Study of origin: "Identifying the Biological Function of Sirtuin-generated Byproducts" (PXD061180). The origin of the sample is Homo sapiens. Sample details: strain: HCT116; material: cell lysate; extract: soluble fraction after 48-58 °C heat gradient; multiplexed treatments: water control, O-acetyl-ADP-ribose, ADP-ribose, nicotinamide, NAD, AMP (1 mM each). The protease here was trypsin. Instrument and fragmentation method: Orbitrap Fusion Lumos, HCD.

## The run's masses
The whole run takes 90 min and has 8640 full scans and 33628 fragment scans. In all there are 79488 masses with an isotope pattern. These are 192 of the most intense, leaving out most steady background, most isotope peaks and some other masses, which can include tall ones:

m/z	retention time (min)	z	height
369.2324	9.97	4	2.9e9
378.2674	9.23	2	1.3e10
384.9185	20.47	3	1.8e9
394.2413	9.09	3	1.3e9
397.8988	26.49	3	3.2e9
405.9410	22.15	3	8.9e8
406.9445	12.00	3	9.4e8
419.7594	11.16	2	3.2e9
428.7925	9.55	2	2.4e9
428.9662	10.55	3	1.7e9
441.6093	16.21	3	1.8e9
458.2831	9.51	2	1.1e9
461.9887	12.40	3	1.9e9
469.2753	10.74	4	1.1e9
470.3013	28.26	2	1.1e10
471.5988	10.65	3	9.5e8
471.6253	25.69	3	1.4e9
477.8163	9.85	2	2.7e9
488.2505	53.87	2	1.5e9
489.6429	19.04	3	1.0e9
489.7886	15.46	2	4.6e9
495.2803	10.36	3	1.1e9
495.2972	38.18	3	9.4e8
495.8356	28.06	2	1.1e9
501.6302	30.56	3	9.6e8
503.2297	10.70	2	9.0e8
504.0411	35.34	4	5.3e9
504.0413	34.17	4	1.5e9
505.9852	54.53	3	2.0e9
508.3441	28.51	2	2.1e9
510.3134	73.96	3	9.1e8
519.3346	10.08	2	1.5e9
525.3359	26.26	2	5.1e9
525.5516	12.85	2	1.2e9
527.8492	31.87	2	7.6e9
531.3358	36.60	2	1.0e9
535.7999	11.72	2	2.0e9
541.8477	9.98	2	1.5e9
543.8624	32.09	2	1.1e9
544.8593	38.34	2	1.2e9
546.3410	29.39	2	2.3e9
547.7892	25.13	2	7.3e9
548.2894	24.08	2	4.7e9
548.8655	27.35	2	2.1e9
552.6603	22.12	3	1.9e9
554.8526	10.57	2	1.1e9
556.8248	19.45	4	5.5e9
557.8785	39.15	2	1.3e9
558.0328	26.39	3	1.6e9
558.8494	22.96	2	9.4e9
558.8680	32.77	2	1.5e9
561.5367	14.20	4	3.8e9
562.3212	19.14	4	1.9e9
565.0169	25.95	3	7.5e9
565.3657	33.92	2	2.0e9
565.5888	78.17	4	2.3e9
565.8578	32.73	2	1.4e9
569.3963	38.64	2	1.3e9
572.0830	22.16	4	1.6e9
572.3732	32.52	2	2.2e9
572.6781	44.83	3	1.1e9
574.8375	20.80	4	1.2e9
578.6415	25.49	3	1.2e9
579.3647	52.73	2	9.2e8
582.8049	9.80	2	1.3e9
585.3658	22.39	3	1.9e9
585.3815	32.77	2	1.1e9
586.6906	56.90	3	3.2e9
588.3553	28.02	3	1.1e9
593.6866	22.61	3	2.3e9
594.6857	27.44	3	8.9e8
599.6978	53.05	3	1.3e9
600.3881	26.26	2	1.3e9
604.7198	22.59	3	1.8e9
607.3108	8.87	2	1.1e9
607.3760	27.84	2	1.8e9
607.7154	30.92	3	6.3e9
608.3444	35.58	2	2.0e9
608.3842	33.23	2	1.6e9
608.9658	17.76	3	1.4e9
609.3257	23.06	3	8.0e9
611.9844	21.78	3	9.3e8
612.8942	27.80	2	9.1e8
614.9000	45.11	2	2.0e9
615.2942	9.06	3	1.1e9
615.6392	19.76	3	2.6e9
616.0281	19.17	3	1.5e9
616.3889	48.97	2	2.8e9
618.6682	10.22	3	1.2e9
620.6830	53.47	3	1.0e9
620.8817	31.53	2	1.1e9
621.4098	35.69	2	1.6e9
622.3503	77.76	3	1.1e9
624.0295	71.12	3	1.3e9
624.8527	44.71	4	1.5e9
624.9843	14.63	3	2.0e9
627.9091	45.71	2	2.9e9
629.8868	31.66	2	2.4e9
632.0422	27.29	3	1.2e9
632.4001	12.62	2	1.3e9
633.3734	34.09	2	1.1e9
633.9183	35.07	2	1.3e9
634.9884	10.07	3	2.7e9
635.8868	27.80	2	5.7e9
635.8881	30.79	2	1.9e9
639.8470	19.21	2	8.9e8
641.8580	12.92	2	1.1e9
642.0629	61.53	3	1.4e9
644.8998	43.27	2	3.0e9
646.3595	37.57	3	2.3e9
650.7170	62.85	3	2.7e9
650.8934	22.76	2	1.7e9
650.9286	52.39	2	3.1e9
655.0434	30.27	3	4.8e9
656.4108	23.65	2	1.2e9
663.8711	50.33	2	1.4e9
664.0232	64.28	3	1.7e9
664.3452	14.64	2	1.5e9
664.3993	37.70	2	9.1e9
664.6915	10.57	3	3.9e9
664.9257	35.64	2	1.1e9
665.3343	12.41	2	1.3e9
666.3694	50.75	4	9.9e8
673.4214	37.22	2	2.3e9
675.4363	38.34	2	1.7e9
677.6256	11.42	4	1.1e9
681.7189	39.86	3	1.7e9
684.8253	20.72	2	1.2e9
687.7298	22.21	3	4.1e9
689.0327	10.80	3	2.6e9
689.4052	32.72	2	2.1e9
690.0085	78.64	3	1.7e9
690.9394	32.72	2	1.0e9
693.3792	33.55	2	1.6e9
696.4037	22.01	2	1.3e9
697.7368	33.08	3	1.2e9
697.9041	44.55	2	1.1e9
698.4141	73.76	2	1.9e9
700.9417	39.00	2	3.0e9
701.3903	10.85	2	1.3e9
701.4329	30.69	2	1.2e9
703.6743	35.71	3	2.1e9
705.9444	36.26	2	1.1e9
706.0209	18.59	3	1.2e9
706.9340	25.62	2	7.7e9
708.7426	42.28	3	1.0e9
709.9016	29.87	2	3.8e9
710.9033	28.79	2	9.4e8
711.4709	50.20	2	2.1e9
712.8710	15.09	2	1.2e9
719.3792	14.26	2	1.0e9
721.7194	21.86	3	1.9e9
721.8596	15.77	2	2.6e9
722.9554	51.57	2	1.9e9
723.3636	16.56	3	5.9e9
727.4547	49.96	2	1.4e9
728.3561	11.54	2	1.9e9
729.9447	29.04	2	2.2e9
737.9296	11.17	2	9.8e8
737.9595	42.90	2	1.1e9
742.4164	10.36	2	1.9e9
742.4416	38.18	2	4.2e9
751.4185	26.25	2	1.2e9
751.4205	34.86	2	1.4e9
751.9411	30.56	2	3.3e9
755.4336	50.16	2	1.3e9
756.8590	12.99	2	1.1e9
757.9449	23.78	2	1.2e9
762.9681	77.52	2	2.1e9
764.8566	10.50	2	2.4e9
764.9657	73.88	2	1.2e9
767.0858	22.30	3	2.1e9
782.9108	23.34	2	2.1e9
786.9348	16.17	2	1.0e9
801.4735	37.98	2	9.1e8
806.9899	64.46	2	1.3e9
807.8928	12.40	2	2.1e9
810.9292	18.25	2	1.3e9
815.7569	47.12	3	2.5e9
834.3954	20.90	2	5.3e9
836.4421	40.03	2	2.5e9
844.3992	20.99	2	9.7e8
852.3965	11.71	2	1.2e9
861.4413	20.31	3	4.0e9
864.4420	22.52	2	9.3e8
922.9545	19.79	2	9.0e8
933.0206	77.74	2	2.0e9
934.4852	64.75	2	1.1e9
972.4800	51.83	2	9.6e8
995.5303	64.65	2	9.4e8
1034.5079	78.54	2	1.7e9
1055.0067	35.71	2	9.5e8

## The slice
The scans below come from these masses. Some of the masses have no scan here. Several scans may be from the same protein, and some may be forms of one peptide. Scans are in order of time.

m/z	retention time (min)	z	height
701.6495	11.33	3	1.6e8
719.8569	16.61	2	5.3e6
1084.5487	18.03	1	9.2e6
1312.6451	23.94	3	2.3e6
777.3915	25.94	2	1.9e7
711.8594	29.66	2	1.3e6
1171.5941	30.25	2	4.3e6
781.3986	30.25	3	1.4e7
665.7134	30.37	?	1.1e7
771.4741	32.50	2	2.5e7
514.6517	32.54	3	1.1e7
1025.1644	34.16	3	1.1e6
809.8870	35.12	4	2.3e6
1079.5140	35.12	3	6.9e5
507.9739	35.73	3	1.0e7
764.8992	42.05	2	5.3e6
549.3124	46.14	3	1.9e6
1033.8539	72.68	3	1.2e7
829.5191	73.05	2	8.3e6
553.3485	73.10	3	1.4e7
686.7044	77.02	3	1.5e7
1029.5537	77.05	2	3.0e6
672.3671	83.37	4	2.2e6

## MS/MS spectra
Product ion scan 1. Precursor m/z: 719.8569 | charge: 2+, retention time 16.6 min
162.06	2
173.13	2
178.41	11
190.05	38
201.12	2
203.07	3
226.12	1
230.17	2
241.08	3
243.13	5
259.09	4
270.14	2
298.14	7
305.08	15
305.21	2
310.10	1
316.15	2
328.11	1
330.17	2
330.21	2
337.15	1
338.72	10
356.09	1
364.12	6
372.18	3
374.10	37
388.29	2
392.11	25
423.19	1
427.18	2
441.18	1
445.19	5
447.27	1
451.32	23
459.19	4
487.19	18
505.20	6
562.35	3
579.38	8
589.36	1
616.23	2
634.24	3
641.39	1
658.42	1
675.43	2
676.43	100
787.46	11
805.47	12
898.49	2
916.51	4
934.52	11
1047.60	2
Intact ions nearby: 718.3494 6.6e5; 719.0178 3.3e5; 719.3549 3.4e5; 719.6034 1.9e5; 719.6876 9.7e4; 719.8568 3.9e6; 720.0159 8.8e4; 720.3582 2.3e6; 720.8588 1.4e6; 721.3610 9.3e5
Matched peaks: 451.32 y1, 579.38 y2, 676.43 y3, 805.47 y4, 934.52 y5, 1047.60 y6, 190.05 b1, 305.08 b2, 392.11 b3, 505.20 b4, 634.24 b5, 562.35 y2-NH3, 658.42 y3-H2O, 787.46 y4-H2O, 916.51 y5-H2O, 241.08 b2-CH4SO, 328.11 b3-CH4SO, 374.10 b3-H2O, 487.19 b4-H2O, 616.23 b5-H2O, 162.06 a1, 364.12 a3, 173.13 internal SL-CO, 201.12 internal SL, 203.07 internal DS, 226.12 internal PQ, 243.13 internal LE, 259.09 internal EE, 298.14 internal DSL-H2O, 316.15 internal DSL, 330.17 internal SLE, 372.18 internal LEE, 445.19 internal DSLE, 305.21 tag ion
Top candidate: [Acetyl]-M[Oxidation]DSLEEPQK[TMTpro]
Confidence: confident, 99%
From: Activating transcription factor 7-interacting protein 1 (ATF7IP, Q6VMQ6)

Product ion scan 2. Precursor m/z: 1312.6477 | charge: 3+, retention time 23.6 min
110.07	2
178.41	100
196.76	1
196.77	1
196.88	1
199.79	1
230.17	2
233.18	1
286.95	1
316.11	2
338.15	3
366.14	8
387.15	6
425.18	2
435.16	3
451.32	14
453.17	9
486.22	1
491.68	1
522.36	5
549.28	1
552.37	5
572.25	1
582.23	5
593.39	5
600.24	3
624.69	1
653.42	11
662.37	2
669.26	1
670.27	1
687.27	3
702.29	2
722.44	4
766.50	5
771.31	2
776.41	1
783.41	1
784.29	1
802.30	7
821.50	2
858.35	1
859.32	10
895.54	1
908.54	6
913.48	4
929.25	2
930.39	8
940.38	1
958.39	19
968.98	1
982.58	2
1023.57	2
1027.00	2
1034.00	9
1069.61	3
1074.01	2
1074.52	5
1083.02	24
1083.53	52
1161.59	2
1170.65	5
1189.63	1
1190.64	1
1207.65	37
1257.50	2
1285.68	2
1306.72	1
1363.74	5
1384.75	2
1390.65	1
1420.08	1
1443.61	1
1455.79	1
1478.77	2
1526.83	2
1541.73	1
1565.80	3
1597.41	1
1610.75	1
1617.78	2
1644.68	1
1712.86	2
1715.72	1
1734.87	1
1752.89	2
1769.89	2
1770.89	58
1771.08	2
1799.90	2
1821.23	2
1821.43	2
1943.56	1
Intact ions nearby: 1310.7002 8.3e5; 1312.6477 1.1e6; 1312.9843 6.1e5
Matched peaks: none
Top candidate: none found

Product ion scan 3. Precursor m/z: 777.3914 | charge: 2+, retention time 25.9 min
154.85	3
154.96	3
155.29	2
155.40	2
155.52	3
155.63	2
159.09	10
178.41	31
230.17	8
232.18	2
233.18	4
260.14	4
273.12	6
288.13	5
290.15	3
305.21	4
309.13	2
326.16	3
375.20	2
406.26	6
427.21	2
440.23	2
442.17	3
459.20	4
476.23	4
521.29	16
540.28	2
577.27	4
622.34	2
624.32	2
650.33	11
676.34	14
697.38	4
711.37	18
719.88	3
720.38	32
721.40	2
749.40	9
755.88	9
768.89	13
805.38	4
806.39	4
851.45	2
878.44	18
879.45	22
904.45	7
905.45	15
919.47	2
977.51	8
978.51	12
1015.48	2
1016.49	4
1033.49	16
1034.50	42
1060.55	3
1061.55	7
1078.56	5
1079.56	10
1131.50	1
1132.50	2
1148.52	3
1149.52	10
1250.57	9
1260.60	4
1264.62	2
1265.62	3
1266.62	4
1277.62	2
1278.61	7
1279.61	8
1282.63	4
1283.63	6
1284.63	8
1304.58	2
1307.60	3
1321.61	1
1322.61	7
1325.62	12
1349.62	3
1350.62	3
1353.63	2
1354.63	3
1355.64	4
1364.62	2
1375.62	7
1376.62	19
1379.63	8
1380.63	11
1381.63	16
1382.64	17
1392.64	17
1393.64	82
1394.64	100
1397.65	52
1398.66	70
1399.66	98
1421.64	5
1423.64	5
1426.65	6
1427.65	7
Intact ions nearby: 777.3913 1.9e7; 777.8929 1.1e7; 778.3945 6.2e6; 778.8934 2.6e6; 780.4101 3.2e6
Matched peaks: 290.15 y2, 476.23 y3, 577.27 y4, 676.34 y5, 805.38 y6, 904.45 y7, 1033.49 y8, 1148.52 y9, 406.26 b1, 521.29 b2, 650.33 b3, 749.40 b4, 878.44 b5, 977.51 b6, 1078.56 b7, 273.12 y2-NH3, 459.20 y3-NH3, 1015.48 y8-H2O, 1131.50 y9-NH3, 1060.55 b7-H2O, 622.34 a3, 721.40 a4, 159.09 immonium W, 305.21 tag ion, 1132.50 y9-NH3 iso1
Top candidate: [TMTpro]-TDEVEVTWRD
Confidence: confident, 99%
From: tRNA N6-adenosine threonylcarbamoyltransferase (OSGEP, Q9NPF4)

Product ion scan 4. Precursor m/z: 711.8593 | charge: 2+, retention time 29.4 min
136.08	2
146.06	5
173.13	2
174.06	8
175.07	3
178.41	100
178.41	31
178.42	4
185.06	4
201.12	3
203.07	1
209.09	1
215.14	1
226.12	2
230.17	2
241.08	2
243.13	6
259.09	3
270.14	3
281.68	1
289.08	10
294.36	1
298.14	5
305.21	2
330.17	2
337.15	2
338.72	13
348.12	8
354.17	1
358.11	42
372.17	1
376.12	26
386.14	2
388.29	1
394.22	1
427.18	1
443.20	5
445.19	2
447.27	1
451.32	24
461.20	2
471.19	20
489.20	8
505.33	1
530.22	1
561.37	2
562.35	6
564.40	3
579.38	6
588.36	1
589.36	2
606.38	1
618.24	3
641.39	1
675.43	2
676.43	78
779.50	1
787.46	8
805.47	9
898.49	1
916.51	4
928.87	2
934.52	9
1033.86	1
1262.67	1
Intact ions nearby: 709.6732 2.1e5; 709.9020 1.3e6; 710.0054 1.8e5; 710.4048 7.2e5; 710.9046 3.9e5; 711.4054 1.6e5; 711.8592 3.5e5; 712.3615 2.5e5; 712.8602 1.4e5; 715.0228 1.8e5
Relative to scan 1, this peptide measures about 16.00 Da lighter. The peaks in common include scan 1's y1, y2, y3, y4 and y5. Moved by the same mass: that scan's b1 to 174.06, b2 to 289.08, b3 to 376.12, b4 to 489.20, b5 to 618.24.
Matched peaks: 451.32 y1, 579.38 y2, 676.43 y3, 805.47 y4, 934.52 y5, 174.06 b1, 289.08 b2, 376.12 b3, 489.20 b4, 618.24 b5, 561.37 y2-H2O, 562.35 y2-NH3, 787.46 y4-H2O, 916.51 y5-H2O, 358.11 b3-H2O, 471.19 b4-H2O, 146.06 a1, 348.12 a3, 461.20 a4, 173.13 internal SL-CO, 175.07 internal DS-CO, 185.06 internal DS-H2O, 201.12 internal SL, 203.07 internal DS, 215.14 internal LE-CO, 226.12 internal PQ, 241.08 internal EE-H2O, 243.13 internal LE, 259.09 internal EE, 330.17 internal SLE, 354.17 internal LEE-H2O, 372.17 internal LEE, 445.19 internal DSLE, 305.21 tag ion
Top candidate: [Acetyl]-MDSLEEPQK[TMTpro]
Confidence: confident, 99%
From: Activating transcription factor 7-interacting protein 1 (ATF7IP, Q6VMQ6)

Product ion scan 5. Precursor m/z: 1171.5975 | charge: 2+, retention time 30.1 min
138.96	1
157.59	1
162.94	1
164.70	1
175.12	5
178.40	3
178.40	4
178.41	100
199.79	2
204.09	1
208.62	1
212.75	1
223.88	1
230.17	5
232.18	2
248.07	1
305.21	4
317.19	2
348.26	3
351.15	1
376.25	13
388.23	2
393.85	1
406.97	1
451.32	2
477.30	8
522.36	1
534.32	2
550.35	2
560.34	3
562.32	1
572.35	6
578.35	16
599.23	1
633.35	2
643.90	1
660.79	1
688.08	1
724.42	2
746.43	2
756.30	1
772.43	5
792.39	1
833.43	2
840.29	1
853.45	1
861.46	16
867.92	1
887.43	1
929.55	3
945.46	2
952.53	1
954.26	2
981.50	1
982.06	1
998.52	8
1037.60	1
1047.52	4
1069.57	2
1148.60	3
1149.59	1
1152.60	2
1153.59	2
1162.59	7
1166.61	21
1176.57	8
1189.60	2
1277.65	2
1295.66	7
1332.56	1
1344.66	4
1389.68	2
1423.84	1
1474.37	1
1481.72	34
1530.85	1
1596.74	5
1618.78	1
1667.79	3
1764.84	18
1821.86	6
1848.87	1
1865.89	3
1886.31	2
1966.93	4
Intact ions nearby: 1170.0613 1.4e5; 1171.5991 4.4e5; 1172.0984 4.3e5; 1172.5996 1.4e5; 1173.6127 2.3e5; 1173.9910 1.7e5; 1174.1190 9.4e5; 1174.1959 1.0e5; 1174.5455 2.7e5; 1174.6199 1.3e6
Matched peaks: 175.12 y1, 317.19 y3, 388.23 y4, 572.35 y6, 772.43 y8, 998.52 y10, 1069.57 y11, 1166.61 y12, 1295.66 y13, 1481.72 y15, 1596.74 y16, 1667.79 y17, 1764.84 y18, 1865.89 y19, 1966.93 y20, 376.25 b1, 477.30 b2, 578.35 b3, 746.43 b5, 861.46 b6, 1047.52 b8, 1176.57 b9, 1344.66 b11, 981.50 y10-NH3, 1148.60 y12-H2O, 1149.59 y12-NH3, 1277.65 y13-H2O, 1848.87 y19-NH3, 560.34 b3-H2O, 348.26 a1, 550.35 a3, 1162.59 prec-H2O^2, 599.23 internal PADGEE, 305.21 tag ion
Top candidate: [TMTpro]-ATTPADGEEPAPEAEALAAAR
Confidence: confident, 99%
From: EKC/KEOPS complex subunit TP53RK (TP53RK, Q96S44)

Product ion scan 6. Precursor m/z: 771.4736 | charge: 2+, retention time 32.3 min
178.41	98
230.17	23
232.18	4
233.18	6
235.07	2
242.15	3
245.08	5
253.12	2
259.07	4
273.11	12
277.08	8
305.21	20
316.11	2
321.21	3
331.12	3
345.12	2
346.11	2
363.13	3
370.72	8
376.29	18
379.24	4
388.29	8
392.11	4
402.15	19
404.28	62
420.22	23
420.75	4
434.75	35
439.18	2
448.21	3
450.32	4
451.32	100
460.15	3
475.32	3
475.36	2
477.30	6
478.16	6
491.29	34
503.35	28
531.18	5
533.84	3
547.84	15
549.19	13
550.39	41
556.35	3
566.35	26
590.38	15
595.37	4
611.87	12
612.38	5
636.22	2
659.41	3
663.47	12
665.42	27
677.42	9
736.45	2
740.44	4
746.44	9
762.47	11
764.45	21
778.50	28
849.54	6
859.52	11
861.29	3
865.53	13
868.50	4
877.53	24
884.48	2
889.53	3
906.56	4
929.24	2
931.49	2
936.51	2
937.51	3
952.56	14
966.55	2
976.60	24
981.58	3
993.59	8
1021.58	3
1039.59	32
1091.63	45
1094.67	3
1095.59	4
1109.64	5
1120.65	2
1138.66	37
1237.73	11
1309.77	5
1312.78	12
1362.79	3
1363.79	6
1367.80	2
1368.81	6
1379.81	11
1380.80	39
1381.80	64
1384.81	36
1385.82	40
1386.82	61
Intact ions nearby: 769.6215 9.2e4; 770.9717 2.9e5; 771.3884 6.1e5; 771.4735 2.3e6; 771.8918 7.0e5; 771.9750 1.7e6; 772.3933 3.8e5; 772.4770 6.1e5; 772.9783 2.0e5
Matched peaks: 451.32 y1, 566.35 y2, 665.42 y3, 778.50 y4, 865.53 y5, 952.56 y6, 1039.59 y7, 1138.66 y8, 404.28 b1, 503.35 b2, 590.38 b3, 677.42 b4, 764.45 b5, 877.53 b6, 976.60 b7, 1091.63 b8, 1021.58 y7-H2O, 1120.65 y8-H2O, 659.41 b4-H2O, 746.44 b5-H2O, 859.52 b6-H2O, 376.29 a1, 475.36 a2, 736.45 a5, 849.54 a6, 762.47 prec-H2O^2, 305.21 tag ion
Top candidate: [TMTpro]-VVSSSIVDK[TMTpro]
Confidence: confident, 99%
From: 26S proteasome regulatory subunit 10B (PSMC6, P62333)

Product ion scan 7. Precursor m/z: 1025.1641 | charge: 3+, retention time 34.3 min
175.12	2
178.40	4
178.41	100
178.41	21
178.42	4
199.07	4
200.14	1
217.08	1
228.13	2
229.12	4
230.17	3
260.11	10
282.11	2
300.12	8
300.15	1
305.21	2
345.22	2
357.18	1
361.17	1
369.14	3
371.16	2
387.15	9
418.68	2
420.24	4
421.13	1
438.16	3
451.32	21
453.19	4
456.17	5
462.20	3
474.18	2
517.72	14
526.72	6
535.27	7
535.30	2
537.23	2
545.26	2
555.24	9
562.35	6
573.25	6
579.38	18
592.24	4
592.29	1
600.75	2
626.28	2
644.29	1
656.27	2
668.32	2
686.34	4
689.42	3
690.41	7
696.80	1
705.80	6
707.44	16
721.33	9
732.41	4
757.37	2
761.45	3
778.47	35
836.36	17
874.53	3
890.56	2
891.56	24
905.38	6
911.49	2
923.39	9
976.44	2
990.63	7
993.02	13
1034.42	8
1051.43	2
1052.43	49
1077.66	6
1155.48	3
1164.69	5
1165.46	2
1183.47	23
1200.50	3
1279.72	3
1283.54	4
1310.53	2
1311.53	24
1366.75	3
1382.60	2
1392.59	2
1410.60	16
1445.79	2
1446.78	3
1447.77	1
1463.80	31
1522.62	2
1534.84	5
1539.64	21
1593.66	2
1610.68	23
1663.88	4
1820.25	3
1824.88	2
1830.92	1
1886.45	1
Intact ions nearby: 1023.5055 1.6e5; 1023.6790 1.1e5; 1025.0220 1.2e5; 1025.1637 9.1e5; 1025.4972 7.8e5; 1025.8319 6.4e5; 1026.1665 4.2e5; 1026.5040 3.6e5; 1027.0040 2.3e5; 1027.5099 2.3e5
Matched peaks: 451.32 y1, 579.38 y2, 707.44 y3, 778.47 y4, 891.56 y5, 990.63 y6, 1077.66 y7, 1164.69 y8, 1279.72 y9, 1366.75 y10, 1463.80 y11, 732.41 y11^2, 1534.84 y12, 1663.88 y13, 420.24 b1, 535.27 b2, 592.29 b3, 721.33 b4, 836.36 b5, 923.39 b6, 1052.43 b7, 1183.47 b8, 1311.53 b9, 1410.60 b10, 1539.64 b11, 1610.68 b12, 562.35 y2-NH3, 689.42 y3-H2O, 690.41 y3-NH3, 761.45 y4-NH3, 874.53 y5-NH3, 1445.79 y11-H2O, 1446.78 y11-NH3, 905.38 b6-H2O, 1034.42 b7-H2O, 1165.46 b8-H2O, 1392.59 b10-H2O, 1522.62 b11-NH3, 1593.66 b12-NH3, 1155.48 a8, 1283.54 a9, 1382.60 a10, 199.07 internal SE-H2O, 200.14 internal QV-CO, 217.08 internal SE, 228.13 internal QV, 229.12 internal VE, 260.11 internal MQ, 282.11 internal PSD-H2O, 300.12 internal PSD, 300.15 internal VEA, 357.18 internal QVE, 371.16 internal APSD, 387.15 internal PSDS, 474.18 internal PSDSS, 573.25 internal PSDSSV, 305.21 tag ion
Top candidate: [TMTpro]-DDGEDSEMQVEAPSDSSVIAQQK[TMTpro]
Confidence: confident, 99%
From: Cleavage and polyadenylation specificity factor subunit 2 (CPSF2, Q9P2I0)

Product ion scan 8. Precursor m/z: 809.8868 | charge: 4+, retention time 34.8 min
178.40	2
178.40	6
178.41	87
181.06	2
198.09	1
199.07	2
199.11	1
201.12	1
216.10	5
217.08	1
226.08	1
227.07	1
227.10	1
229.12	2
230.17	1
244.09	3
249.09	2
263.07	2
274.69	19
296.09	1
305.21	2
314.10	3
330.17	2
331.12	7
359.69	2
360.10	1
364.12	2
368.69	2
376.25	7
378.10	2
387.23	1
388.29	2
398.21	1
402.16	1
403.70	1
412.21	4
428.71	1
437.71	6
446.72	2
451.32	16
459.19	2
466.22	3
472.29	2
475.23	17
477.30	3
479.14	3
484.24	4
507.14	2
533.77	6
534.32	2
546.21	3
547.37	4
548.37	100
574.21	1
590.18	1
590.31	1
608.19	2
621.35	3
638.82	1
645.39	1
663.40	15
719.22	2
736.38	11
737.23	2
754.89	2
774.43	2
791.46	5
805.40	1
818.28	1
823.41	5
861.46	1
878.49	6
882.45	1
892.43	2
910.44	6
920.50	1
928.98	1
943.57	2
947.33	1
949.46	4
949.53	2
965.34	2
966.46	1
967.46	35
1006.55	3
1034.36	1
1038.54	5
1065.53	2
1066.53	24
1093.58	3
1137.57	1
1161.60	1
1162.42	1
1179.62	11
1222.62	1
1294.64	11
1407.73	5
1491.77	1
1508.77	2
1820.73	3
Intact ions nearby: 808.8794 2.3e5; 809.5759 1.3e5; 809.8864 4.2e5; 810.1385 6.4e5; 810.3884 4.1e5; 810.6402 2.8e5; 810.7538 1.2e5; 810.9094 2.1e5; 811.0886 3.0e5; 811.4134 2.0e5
Matched peaks: 451.32 y1, 548.37 y2, 274.69 y2^2, 663.40 y3, 791.46 y4, 878.49 y5, 949.53 y6, 1006.55 y7, 1093.58 y8, 1222.62 y9, 376.25 b1, 477.30 b2, 534.32 b3, 621.35 b4, 736.38 b5, 823.41 b6, 910.44 b7, 967.46 b8, 1066.53 b9, 1179.62 b10, 1294.64 b11, 1407.73 b12, 1508.77 b13, 645.39 y3-H2O, 774.43 y4-NH3, 387.23 y4-H2O^2, 861.46 y5-NH3, 805.40 b6-H2O, 892.43 b7-H2O, 949.46 b8-H2O, 1161.60 b10-H2O, 882.45 a7, 1038.54 a9, 198.09 internal SQ-H2O, 199.07 internal ES-H2O, 201.12 internal ID-CO, 216.10 internal SQ, 217.08 internal ES, 229.12 internal ID, 244.09 internal QD, 249.09 internal TM[Oxidation], 263.07 internal M[Oxidation]D, 330.17 internal DLT, 331.12 internal SQD, 360.10 internal DDE, 364.12 internal TM[Oxidation]D, 378.10 internal M[Oxidation]DD, 402.16 internal ASQD, 479.14 internal TM[Oxidation]DD, 507.14 internal M[Oxidation]DDE, 305.21 tag ion
Top candidate: [TMTpro]-ATGSDSSGVIDLTM[Oxidation]DDEESGASQDPK[TMTpro]
Confidence: confident, 99%
From: Activating transcription factor 7-interacting protein 1 (ATF7IP, Q6VMQ6)

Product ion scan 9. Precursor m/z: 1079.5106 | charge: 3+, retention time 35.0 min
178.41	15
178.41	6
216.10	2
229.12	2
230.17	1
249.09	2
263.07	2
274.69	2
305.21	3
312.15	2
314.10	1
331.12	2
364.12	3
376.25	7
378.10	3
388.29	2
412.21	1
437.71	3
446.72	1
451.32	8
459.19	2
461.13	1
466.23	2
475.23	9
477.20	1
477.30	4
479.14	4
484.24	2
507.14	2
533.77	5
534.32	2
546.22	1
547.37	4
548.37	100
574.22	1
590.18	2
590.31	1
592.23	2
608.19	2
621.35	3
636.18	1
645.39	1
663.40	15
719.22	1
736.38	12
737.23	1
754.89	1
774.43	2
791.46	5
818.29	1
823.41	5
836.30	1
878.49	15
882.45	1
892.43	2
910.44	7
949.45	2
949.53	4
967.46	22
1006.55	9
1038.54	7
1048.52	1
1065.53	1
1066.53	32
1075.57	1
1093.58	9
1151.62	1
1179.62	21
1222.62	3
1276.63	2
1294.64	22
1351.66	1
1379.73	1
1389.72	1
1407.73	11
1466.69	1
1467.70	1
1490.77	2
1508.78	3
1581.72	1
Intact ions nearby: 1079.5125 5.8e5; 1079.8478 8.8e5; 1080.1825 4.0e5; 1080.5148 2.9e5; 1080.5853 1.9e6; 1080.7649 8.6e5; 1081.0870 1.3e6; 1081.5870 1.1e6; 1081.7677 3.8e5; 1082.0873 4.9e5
The same neutral mass as scan 8, at another charge and at about the same time. Recurring here: scan 8's y2^2, y3, y4, y5, y6, y7, y8 and y9.
Matched peaks: 451.32 y1, 548.37 y2, 274.69 y2^2, 663.40 y3, 791.46 y4, 878.49 y5, 949.53 y6, 1006.55 y7, 1093.58 y8, 1222.62 y9, 1351.66 y10, 1466.69 y11, 1581.72 y12, 376.25 b1, 477.30 b2, 534.32 b3, 621.35 b4, 736.38 b5, 823.41 b6, 910.44 b7, 967.46 b8, 1066.53 b9, 1179.62 b10, 1294.64 b11, 1407.73 b12, 1508.78 b13, 645.39 y3-H2O, 774.43 y4-NH3, 1075.57 y8-H2O, 892.43 b7-H2O, 949.45 b8-H2O, 1048.52 b9-H2O, 1276.63 b11-H2O, 1389.72 b12-H2O, 1490.77 b13-H2O, 882.45 a7, 1038.54 a9, 1151.62 a10, 1379.73 a12, 216.10 internal SQ, 229.12 internal ID, 249.09 internal TM[Oxidation], 263.07 internal M[Oxidation]D, 331.12 internal SQD, 364.12 internal TM[Oxidation]D, 378.10 internal M[Oxidation]DD, 477.20 internal DLTM[Oxidation], 479.14 internal TM[Oxidation]DD, 507.14 internal M[Oxidation]DDE, 305.21 tag ion, 1467.70 y11 iso1
Top candidate: [TMTpro]-ATGSDSSGVIDLTM[Oxidation]DDEESGASQDPK[TMTpro]
Confidence: confident, 99%
From: Activating transcription factor 7-interacting protein 1 (ATF7IP, Q6VMQ6)

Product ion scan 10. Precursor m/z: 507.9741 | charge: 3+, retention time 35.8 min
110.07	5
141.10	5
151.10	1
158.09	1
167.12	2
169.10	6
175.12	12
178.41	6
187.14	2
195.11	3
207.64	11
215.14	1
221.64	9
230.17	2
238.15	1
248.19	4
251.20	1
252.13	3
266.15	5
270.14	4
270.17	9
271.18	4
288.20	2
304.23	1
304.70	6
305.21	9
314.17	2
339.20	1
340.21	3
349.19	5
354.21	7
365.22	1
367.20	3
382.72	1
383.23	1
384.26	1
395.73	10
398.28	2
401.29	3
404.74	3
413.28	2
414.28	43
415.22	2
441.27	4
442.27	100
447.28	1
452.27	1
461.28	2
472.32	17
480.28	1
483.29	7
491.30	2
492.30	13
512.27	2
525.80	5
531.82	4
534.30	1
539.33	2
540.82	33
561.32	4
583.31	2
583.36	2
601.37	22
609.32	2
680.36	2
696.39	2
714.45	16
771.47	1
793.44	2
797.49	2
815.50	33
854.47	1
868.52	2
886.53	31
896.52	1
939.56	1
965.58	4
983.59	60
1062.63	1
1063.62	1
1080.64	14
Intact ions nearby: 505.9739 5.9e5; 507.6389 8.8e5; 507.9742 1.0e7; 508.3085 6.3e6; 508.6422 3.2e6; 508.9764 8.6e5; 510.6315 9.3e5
Matched peaks: 175.12 y1, 288.20 y2, 401.29 y3, 472.32 y4, 601.37 y5, 714.45 y6, 815.50 y7, 886.53 y8, 983.59 y9, 492.30 y9^2, 1080.64 y10, 540.82 y10^2, 442.27 b1, 221.64 b1^2, 539.33 b2, 270.17 b2^2, 354.21 b4^2, 404.74 b5^2, 461.28 b6^2, 525.80 b7^2, 561.32 b8^2, 158.09 y1-NH3, 271.18 y2-NH3, 384.26 y3-NH3, 583.36 y5-H2O, 797.49 y7-H2O, 868.52 y8-H2O, 965.58 y9-H2O, 483.29 y9-H2O^2, 1062.63 y10-H2O, 1063.62 y10-NH3, 531.82 y10-H2O^2, 395.73 b5-H2O^2, 452.27 b6-H2O^2, 414.28 a1, 141.10 internal PA-CO, 167.12 internal PP-CO, 169.10 internal PA, 187.14 internal TL-CO, 195.11 internal PP, 215.14 internal TL, 252.13 internal PAT-H2O, 266.15 internal PPA, 270.14 internal PAT, 314.17 internal LEA, 367.20 internal PPAT, 383.23 internal PATL, 415.22 internal ATLE, 480.28 internal PPATL, 512.27 internal PATLE, 583.31 internal PATLEA, 609.32 internal PPATLE, 110.07 immonium H, 305.21 tag ion
Top candidate: [TMTpro]-HPPATLEAIIR
Confidence: confident, 99%
From: Lysine-specific demethylase 5C (KDM5C, P41229) (or a close relative)

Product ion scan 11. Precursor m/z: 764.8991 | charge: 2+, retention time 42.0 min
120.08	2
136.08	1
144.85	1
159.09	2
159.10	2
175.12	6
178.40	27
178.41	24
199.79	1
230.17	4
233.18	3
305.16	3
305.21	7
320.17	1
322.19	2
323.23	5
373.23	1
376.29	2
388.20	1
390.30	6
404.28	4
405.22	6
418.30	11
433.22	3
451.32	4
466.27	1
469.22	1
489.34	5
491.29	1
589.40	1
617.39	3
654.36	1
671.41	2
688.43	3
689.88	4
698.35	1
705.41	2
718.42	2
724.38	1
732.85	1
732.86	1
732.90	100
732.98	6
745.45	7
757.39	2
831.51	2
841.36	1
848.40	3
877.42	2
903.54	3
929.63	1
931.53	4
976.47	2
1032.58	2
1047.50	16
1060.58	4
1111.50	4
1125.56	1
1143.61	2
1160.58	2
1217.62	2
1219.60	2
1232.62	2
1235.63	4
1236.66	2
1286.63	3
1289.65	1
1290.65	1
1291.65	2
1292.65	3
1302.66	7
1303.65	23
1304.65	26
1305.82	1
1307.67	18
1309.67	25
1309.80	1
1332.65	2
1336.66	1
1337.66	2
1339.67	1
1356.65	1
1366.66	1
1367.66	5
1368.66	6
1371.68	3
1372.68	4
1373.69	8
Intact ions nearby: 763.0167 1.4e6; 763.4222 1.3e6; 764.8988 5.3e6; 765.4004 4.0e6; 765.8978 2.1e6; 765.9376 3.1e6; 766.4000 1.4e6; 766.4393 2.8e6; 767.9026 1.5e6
Matched peaks: 175.12 y1, 322.19 y2, 469.22 y3, 841.36 y6, 1111.50 y9, 418.30 b1, 489.34 b2, 617.39 b3, 688.43 b4, 745.45 b5, 931.53 b6, 1060.58 b7, 305.16 y2-NH3, 405.22 y3-CH4SO, 848.40 y7-CH4SO, 976.47 y8-CH4SO, 1047.50 y9-CH4SO, 671.41 b4-NH3, 1143.61 b8-CH4SO, 1336.66 b9-H2O, 1337.66 b9-NH3, 390.30 a1, 589.40 a3, 903.54 a6, 1032.58 a7, 732.90 prec-CH4SO^2, 120.08 immonium F, 159.09 immonium W, 305.21 tag ion
Top candidate: [TMTpro]-IAQAGWEM[Oxidation]FR
Confidence: fairly confident, 90%
From: tRNA N6-adenosine threonylcarbamoyltransferase (OSGEP, Q9NPF4)

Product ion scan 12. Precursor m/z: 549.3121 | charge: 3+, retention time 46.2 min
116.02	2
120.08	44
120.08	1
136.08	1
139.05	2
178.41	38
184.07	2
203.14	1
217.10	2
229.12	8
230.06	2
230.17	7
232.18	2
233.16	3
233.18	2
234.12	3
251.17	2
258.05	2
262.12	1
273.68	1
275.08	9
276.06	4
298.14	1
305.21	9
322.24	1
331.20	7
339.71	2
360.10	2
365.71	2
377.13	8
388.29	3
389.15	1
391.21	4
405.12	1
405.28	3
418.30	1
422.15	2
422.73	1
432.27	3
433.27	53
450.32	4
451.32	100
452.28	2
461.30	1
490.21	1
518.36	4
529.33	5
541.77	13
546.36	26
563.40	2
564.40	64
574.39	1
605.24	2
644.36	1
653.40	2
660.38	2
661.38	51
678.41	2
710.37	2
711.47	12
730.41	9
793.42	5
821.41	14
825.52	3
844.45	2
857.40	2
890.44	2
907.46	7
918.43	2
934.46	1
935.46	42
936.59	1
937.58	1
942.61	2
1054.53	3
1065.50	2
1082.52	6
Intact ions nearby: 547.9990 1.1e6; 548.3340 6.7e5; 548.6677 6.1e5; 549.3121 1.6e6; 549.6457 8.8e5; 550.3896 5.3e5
Matched peaks: 451.32 y1, 564.40 y2, 711.47 y3, 825.52 y4, 433.27 b1, 546.36 b2, 661.38 b3, 821.41 b4, 935.46 b5, 1082.52 b6, 529.33 b2-NH3, 644.36 b3-NH3, 918.43 b5-NH3, 1065.50 b6-NH3, 405.28 a1, 518.36 a2, 793.42 a4, 907.46 a5, 1054.53 a6, 229.12 internal LD, 234.12 internal NF-CO, 262.12 internal NF, 275.08 internal C[Carbamidomethyl]N, 276.06 internal DC[Carbamidomethyl], 389.15 internal LDC[Carbamidomethyl], 422.15 internal C[Carbamidomethyl]NF, 120.08 immonium F, 305.21 tag ion
Top candidate: [TMTpro]-QLDC[Carbamidomethyl]NFLK[TMTpro]
Confidence: confident, 99%
From: 26S proteasome regulatory subunit 10B (PSMC6, P62333)

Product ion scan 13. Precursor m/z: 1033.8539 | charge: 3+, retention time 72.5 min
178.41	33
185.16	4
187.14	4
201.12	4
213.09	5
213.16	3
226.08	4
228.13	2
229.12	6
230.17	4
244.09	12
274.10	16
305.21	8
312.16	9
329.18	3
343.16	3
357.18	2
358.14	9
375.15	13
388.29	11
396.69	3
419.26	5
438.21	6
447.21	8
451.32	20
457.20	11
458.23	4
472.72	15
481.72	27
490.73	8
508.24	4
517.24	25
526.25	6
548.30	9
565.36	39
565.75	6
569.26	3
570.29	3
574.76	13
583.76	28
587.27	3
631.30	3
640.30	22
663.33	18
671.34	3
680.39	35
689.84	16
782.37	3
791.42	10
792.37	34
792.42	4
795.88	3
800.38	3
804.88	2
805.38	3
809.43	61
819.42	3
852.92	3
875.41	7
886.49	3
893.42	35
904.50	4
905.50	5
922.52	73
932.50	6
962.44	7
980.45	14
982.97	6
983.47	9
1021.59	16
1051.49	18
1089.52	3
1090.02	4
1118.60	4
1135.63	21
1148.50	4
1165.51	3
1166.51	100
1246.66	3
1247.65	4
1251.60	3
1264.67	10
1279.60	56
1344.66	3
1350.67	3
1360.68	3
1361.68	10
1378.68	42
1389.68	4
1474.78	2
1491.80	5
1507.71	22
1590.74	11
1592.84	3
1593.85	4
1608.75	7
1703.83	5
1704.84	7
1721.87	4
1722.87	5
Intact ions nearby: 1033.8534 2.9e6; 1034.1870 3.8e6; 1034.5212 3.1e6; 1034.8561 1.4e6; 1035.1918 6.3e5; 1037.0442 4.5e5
Matched peaks: 451.32 y1, 565.36 y2, 680.39 y3, 809.43 y4, 922.52 y5, 1021.59 y6, 1135.63 y7, 1264.67 y8, 1491.80 y10, 1592.84 y11, 419.26 b1, 548.30 b2, 663.33 b3, 792.37 b4, 893.42 b5, 980.45 b6, 1051.49 b7, 1166.51 b8, 1279.60 b9, 1378.68 b10, 1507.71 b11, 1608.75 b12, 791.42 y4-H2O, 904.50 y5-H2O, 905.50 y5-NH3, 1118.60 y7-NH3, 1246.66 y8-H2O, 1247.65 y8-NH3, 1361.68 y9-NH3, 1474.78 y10-NH3, 875.41 b5-H2O, 962.44 b6-H2O, 1148.50 b8-H2O, 1590.74 b12-H2O, 1703.83 b13-H2O, 1251.60 a9, 1350.67 a10, 185.16 internal LV-CO, 201.12 internal DL-CO, 213.16 internal LV, 226.08 internal NE-H2O, 228.13 internal IN, 229.12 internal DL, 244.09 internal NE, 274.10 internal SAD, 329.18 internal TIN, 343.16 internal ENV, 357.18 internal INE, 358.14 internal NEN, 375.15 internal TSAD, 457.20 internal NENV, 458.23 internal ETIN, 305.21 tag ion, 1593.85 y11 iso1, 1704.84 b13-H2O iso1
Top candidate: [TMTpro]-NEDETSADLVETINENVIEDNK[TMTpro]
Confidence: confident, 99%
From: Activating transcription factor 7-interacting protein 1 (ATF7IP, Q6VMQ6)

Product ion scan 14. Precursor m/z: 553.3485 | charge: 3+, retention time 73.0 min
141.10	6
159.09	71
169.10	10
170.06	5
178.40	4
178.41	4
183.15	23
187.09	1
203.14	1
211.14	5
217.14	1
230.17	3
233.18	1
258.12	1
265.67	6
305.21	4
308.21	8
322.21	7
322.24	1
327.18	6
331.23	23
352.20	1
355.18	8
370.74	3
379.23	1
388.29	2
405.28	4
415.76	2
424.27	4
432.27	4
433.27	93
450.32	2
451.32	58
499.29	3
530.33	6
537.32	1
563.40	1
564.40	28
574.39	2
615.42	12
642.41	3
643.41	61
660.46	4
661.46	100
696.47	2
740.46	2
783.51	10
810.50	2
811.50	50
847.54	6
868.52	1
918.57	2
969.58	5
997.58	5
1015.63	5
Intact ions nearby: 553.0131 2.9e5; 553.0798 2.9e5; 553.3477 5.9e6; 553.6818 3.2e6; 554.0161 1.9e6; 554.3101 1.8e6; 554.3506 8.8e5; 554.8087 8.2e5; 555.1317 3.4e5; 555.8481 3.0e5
Matched peaks: 451.32 y1, 564.40 y2, 661.46 y3, 331.23 y3^2, 847.54 y4, 424.27 y4^2, 918.57 y5, 1015.63 y6, 433.27 b1, 530.33 b2, 643.41 b3, 740.46 b4, 811.50 b5, 997.58 b6, 415.76 y4-NH3^2, 405.28 a1, 615.42 a3, 783.51 a5, 969.58 a6, 141.10 internal PA-CO, 169.10 internal PA, 183.15 internal PL-CO, 211.14 internal PL, 258.12 internal AW, 355.18 internal PAW, 379.23 internal PLPA, 159.09 immonium W, 305.21 tag ion
Top candidate: [TMTpro]-QPLPAWPIK[TMTpro]
Confidence: confident, 99%
From: Lysosomal Pro-X carboxypeptidase (PRCP, P42785)

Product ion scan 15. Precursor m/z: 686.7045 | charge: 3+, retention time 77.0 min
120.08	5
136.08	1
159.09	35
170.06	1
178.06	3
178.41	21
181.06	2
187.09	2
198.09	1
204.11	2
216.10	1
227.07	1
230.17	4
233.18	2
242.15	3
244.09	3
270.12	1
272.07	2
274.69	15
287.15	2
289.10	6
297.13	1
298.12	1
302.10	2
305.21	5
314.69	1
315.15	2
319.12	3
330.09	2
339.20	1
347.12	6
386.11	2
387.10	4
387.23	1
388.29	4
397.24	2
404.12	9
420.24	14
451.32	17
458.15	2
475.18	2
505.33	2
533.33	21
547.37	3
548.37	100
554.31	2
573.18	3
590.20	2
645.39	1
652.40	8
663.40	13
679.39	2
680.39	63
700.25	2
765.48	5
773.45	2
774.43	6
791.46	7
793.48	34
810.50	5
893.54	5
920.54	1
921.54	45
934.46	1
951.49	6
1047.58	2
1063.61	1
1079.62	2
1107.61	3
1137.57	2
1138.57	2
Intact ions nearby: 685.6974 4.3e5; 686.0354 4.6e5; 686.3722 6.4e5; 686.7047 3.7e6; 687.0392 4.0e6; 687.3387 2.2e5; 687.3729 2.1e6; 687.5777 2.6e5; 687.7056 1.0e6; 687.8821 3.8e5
Matched peaks: 451.32 y1, 548.37 y2, 274.69 y2^2, 663.40 y3, 791.46 y4, 951.49 y5, 1137.57 y6, 420.24 b1, 533.33 b2, 680.39 b3, 793.48 b4, 921.54 b5, 1107.61 b6, 645.39 y3-H2O, 773.45 y4-H2O, 774.43 y4-NH3, 387.23 y4-H2O^2, 934.46 y5-NH3, 505.33 a2, 652.40 a3, 765.48 a4, 893.54 a5, 1079.62 a6, 216.10 internal QD-CO, 242.15 internal IQ, 244.09 internal QD, 287.15 internal QW-CO, 289.10 internal C[Carbamidomethyl]Q, 315.15 internal QW, 319.12 internal WC[Carbamidomethyl]-CO, 347.12 internal WC[Carbamidomethyl], 404.12 internal C[Carbamidomethyl]QD, 475.18 internal QWC[Carbamidomethyl], 590.20 internal WC[Carbamidomethyl]QD, 120.08 immonium F, 159.09 immonium W, 305.21 tag ion, 1138.57 y6 iso1
Top candidate: [TMTpro]-DLFIQWC[Carbamidomethyl]QDPK[TMTpro]
Confidence: confident, 99%
From: Cleavage and polyadenylation specificity factor subunit 2 (CPSF2, Q9P2I0)

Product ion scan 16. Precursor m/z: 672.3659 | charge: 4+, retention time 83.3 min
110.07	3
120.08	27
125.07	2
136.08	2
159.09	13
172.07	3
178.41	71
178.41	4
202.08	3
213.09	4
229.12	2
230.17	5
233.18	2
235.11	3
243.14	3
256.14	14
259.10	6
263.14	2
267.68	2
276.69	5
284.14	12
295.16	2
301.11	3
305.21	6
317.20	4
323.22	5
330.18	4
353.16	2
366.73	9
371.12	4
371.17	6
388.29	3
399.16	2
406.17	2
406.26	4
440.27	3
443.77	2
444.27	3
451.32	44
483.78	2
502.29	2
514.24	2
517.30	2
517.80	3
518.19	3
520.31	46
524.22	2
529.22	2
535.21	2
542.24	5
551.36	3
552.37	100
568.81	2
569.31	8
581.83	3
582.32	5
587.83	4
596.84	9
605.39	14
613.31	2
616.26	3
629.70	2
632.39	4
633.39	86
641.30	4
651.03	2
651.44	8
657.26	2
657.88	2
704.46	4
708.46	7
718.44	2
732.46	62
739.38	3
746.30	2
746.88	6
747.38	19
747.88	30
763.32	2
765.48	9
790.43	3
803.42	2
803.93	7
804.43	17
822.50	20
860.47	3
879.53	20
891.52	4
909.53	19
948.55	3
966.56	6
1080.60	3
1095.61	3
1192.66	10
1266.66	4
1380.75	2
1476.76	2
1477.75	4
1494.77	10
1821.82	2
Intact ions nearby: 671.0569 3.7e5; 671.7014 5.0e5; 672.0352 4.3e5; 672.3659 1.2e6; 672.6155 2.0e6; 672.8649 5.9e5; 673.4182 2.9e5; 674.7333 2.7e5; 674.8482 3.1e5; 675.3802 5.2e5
Matched peaks: 451.32 y1, 552.37 y2, 276.69 y2^2, 651.44 y3, 708.46 y4, 765.48 y5, 822.50 y6, 909.53 y7, 1095.61 y8, 1192.66 y9, 596.84 y9^2, 803.93 y13^2, 406.26 b1, 520.31 b2, 633.39 b3, 732.46 b4, 879.53 b5, 966.56 b6, 1080.60 b7, 1266.66 b9, 1494.77 b11, 267.68 y2-H2O^2, 891.52 y7-H2O, 587.83 y9-H2O^2, 502.29 b2-H2O, 948.55 b6-H2O, 1476.76 b11-H2O, 1477.75 b11-NH3, 605.39 a3, 704.46 a4, 172.07 internal NG, 202.08 internal SN, 213.09 internal DP, 229.12 internal LD, 235.11 internal FS, 256.14 internal PW-CO, 259.10 internal SNG, 284.14 internal PW, 301.11 internal NGE, 353.16 internal PWS-H2O, 371.17 internal PWS, 399.16 internal DPW, 406.17 internal FSNG, 542.24 internal PWSGGG, 120.08 immonium F, 159.09 immonium W, 305.21 tag ion
Top candidate: [TMTpro]-TNIVFSNGELDPWSGGGVTK[TMTpro]
Confidence: confident, 99%
From: Lysosomal Pro-X carboxypeptidase (PRCP, P42785)

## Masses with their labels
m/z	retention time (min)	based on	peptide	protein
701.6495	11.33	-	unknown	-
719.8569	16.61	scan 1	[Acetyl]-M[Oxidation]DSLEEPQK[TMTpro]	ATF7IP
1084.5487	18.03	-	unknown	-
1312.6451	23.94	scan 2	unknown	-
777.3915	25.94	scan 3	[TMTpro]-TDEVEVTWRD	OSGEP
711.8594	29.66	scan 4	[Acetyl]-MDSLEEPQK[TMTpro]	ATF7IP
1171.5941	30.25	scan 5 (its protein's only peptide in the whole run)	[TMTpro]-ATTPADGEEPAPEAEALAAAR	TP53RK (rests on one peptide)
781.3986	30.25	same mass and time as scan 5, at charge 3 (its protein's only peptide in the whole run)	[TMTpro]-ATTPADGEEPAPEAEALAAAR	TP53RK (rests on one peptide)
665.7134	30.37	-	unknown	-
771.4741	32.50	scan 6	[TMTpro]-VVSSSIVDK[TMTpro]	PSMC6
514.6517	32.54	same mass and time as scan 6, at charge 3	[TMTpro]-VVSSSIVDK[TMTpro]	PSMC6
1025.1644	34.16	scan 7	[TMTpro]-DDGEDSEMQVEAPSDSSVIAQQK[TMTpro]	CPSF2
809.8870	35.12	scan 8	[TMTpro]-ATGSDSSGVIDLTM[Oxidation]DDEESGASQDPK[TMTpro]	ATF7IP
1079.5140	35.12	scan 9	[TMTpro]-ATGSDSSGVIDLTM[Oxidation]DDEESGASQDPK[TMTpro]	ATF7IP
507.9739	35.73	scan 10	[TMTpro]-HPPATLEAIIR	KDM5C (or a close relative)
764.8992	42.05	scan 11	[TMTpro]-IAQAGWEM[Oxidation]FR	OSGEP
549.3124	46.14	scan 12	[TMTpro]-QLDC[Carbamidomethyl]NFLK[TMTpro]	PSMC6
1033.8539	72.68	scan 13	[TMTpro]-NEDETSADLVETINENVIEDNK[TMTpro]	ATF7IP
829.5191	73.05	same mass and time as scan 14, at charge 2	[TMTpro]-QPLPAWPIK[TMTpro]	PRCP
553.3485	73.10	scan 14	[TMTpro]-QPLPAWPIK[TMTpro]	PRCP
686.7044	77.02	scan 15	[TMTpro]-DLFIQWC[Carbamidomethyl]QDPK[TMTpro]	CPSF2
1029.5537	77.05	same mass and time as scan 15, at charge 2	[TMTpro]-DLFIQWC[Carbamidomethyl]QDPK[TMTpro]	CPSF2
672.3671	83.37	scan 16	[TMTpro]-TNIVFSNGELDPWSGGGVTK[TMTpro]	PRCP

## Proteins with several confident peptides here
- Scans 1, 4, 8, 9 and 13: 3 peptides of Activating transcription factor 7-interacting protein 1 (ATF7IP, Q6VMQ6). These scans cover residues 1-9, 398-419 and 958-983 of its 1270 residues.
- Scans 3 and 11: 2 peptides of tRNA N6-adenosine threonylcarbamoyltransferase (OSGEP, Q9NPF4). These scans cover residues 299-308 and 326-335 of its 335 residues.
- Scans 6 and 12: 2 peptides of 26S proteasome regulatory subunit 10B (PSMC6, P62333). These scans cover residues 190-206 of its 389 residues.
- Scans 7 and 15: 2 peptides of Cleavage and polyadenylation specificity factor subunit 2 (CPSF2, Q9P2I0). These scans cover residues 340-350 and 655-677 of its 782 residues.
- Scans 14 and 16: 2 peptides of Lysosomal Pro-X carboxypeptidase (PRCP, P42785). These scans cover residues 299-307 and 420-439 of its 496 residues.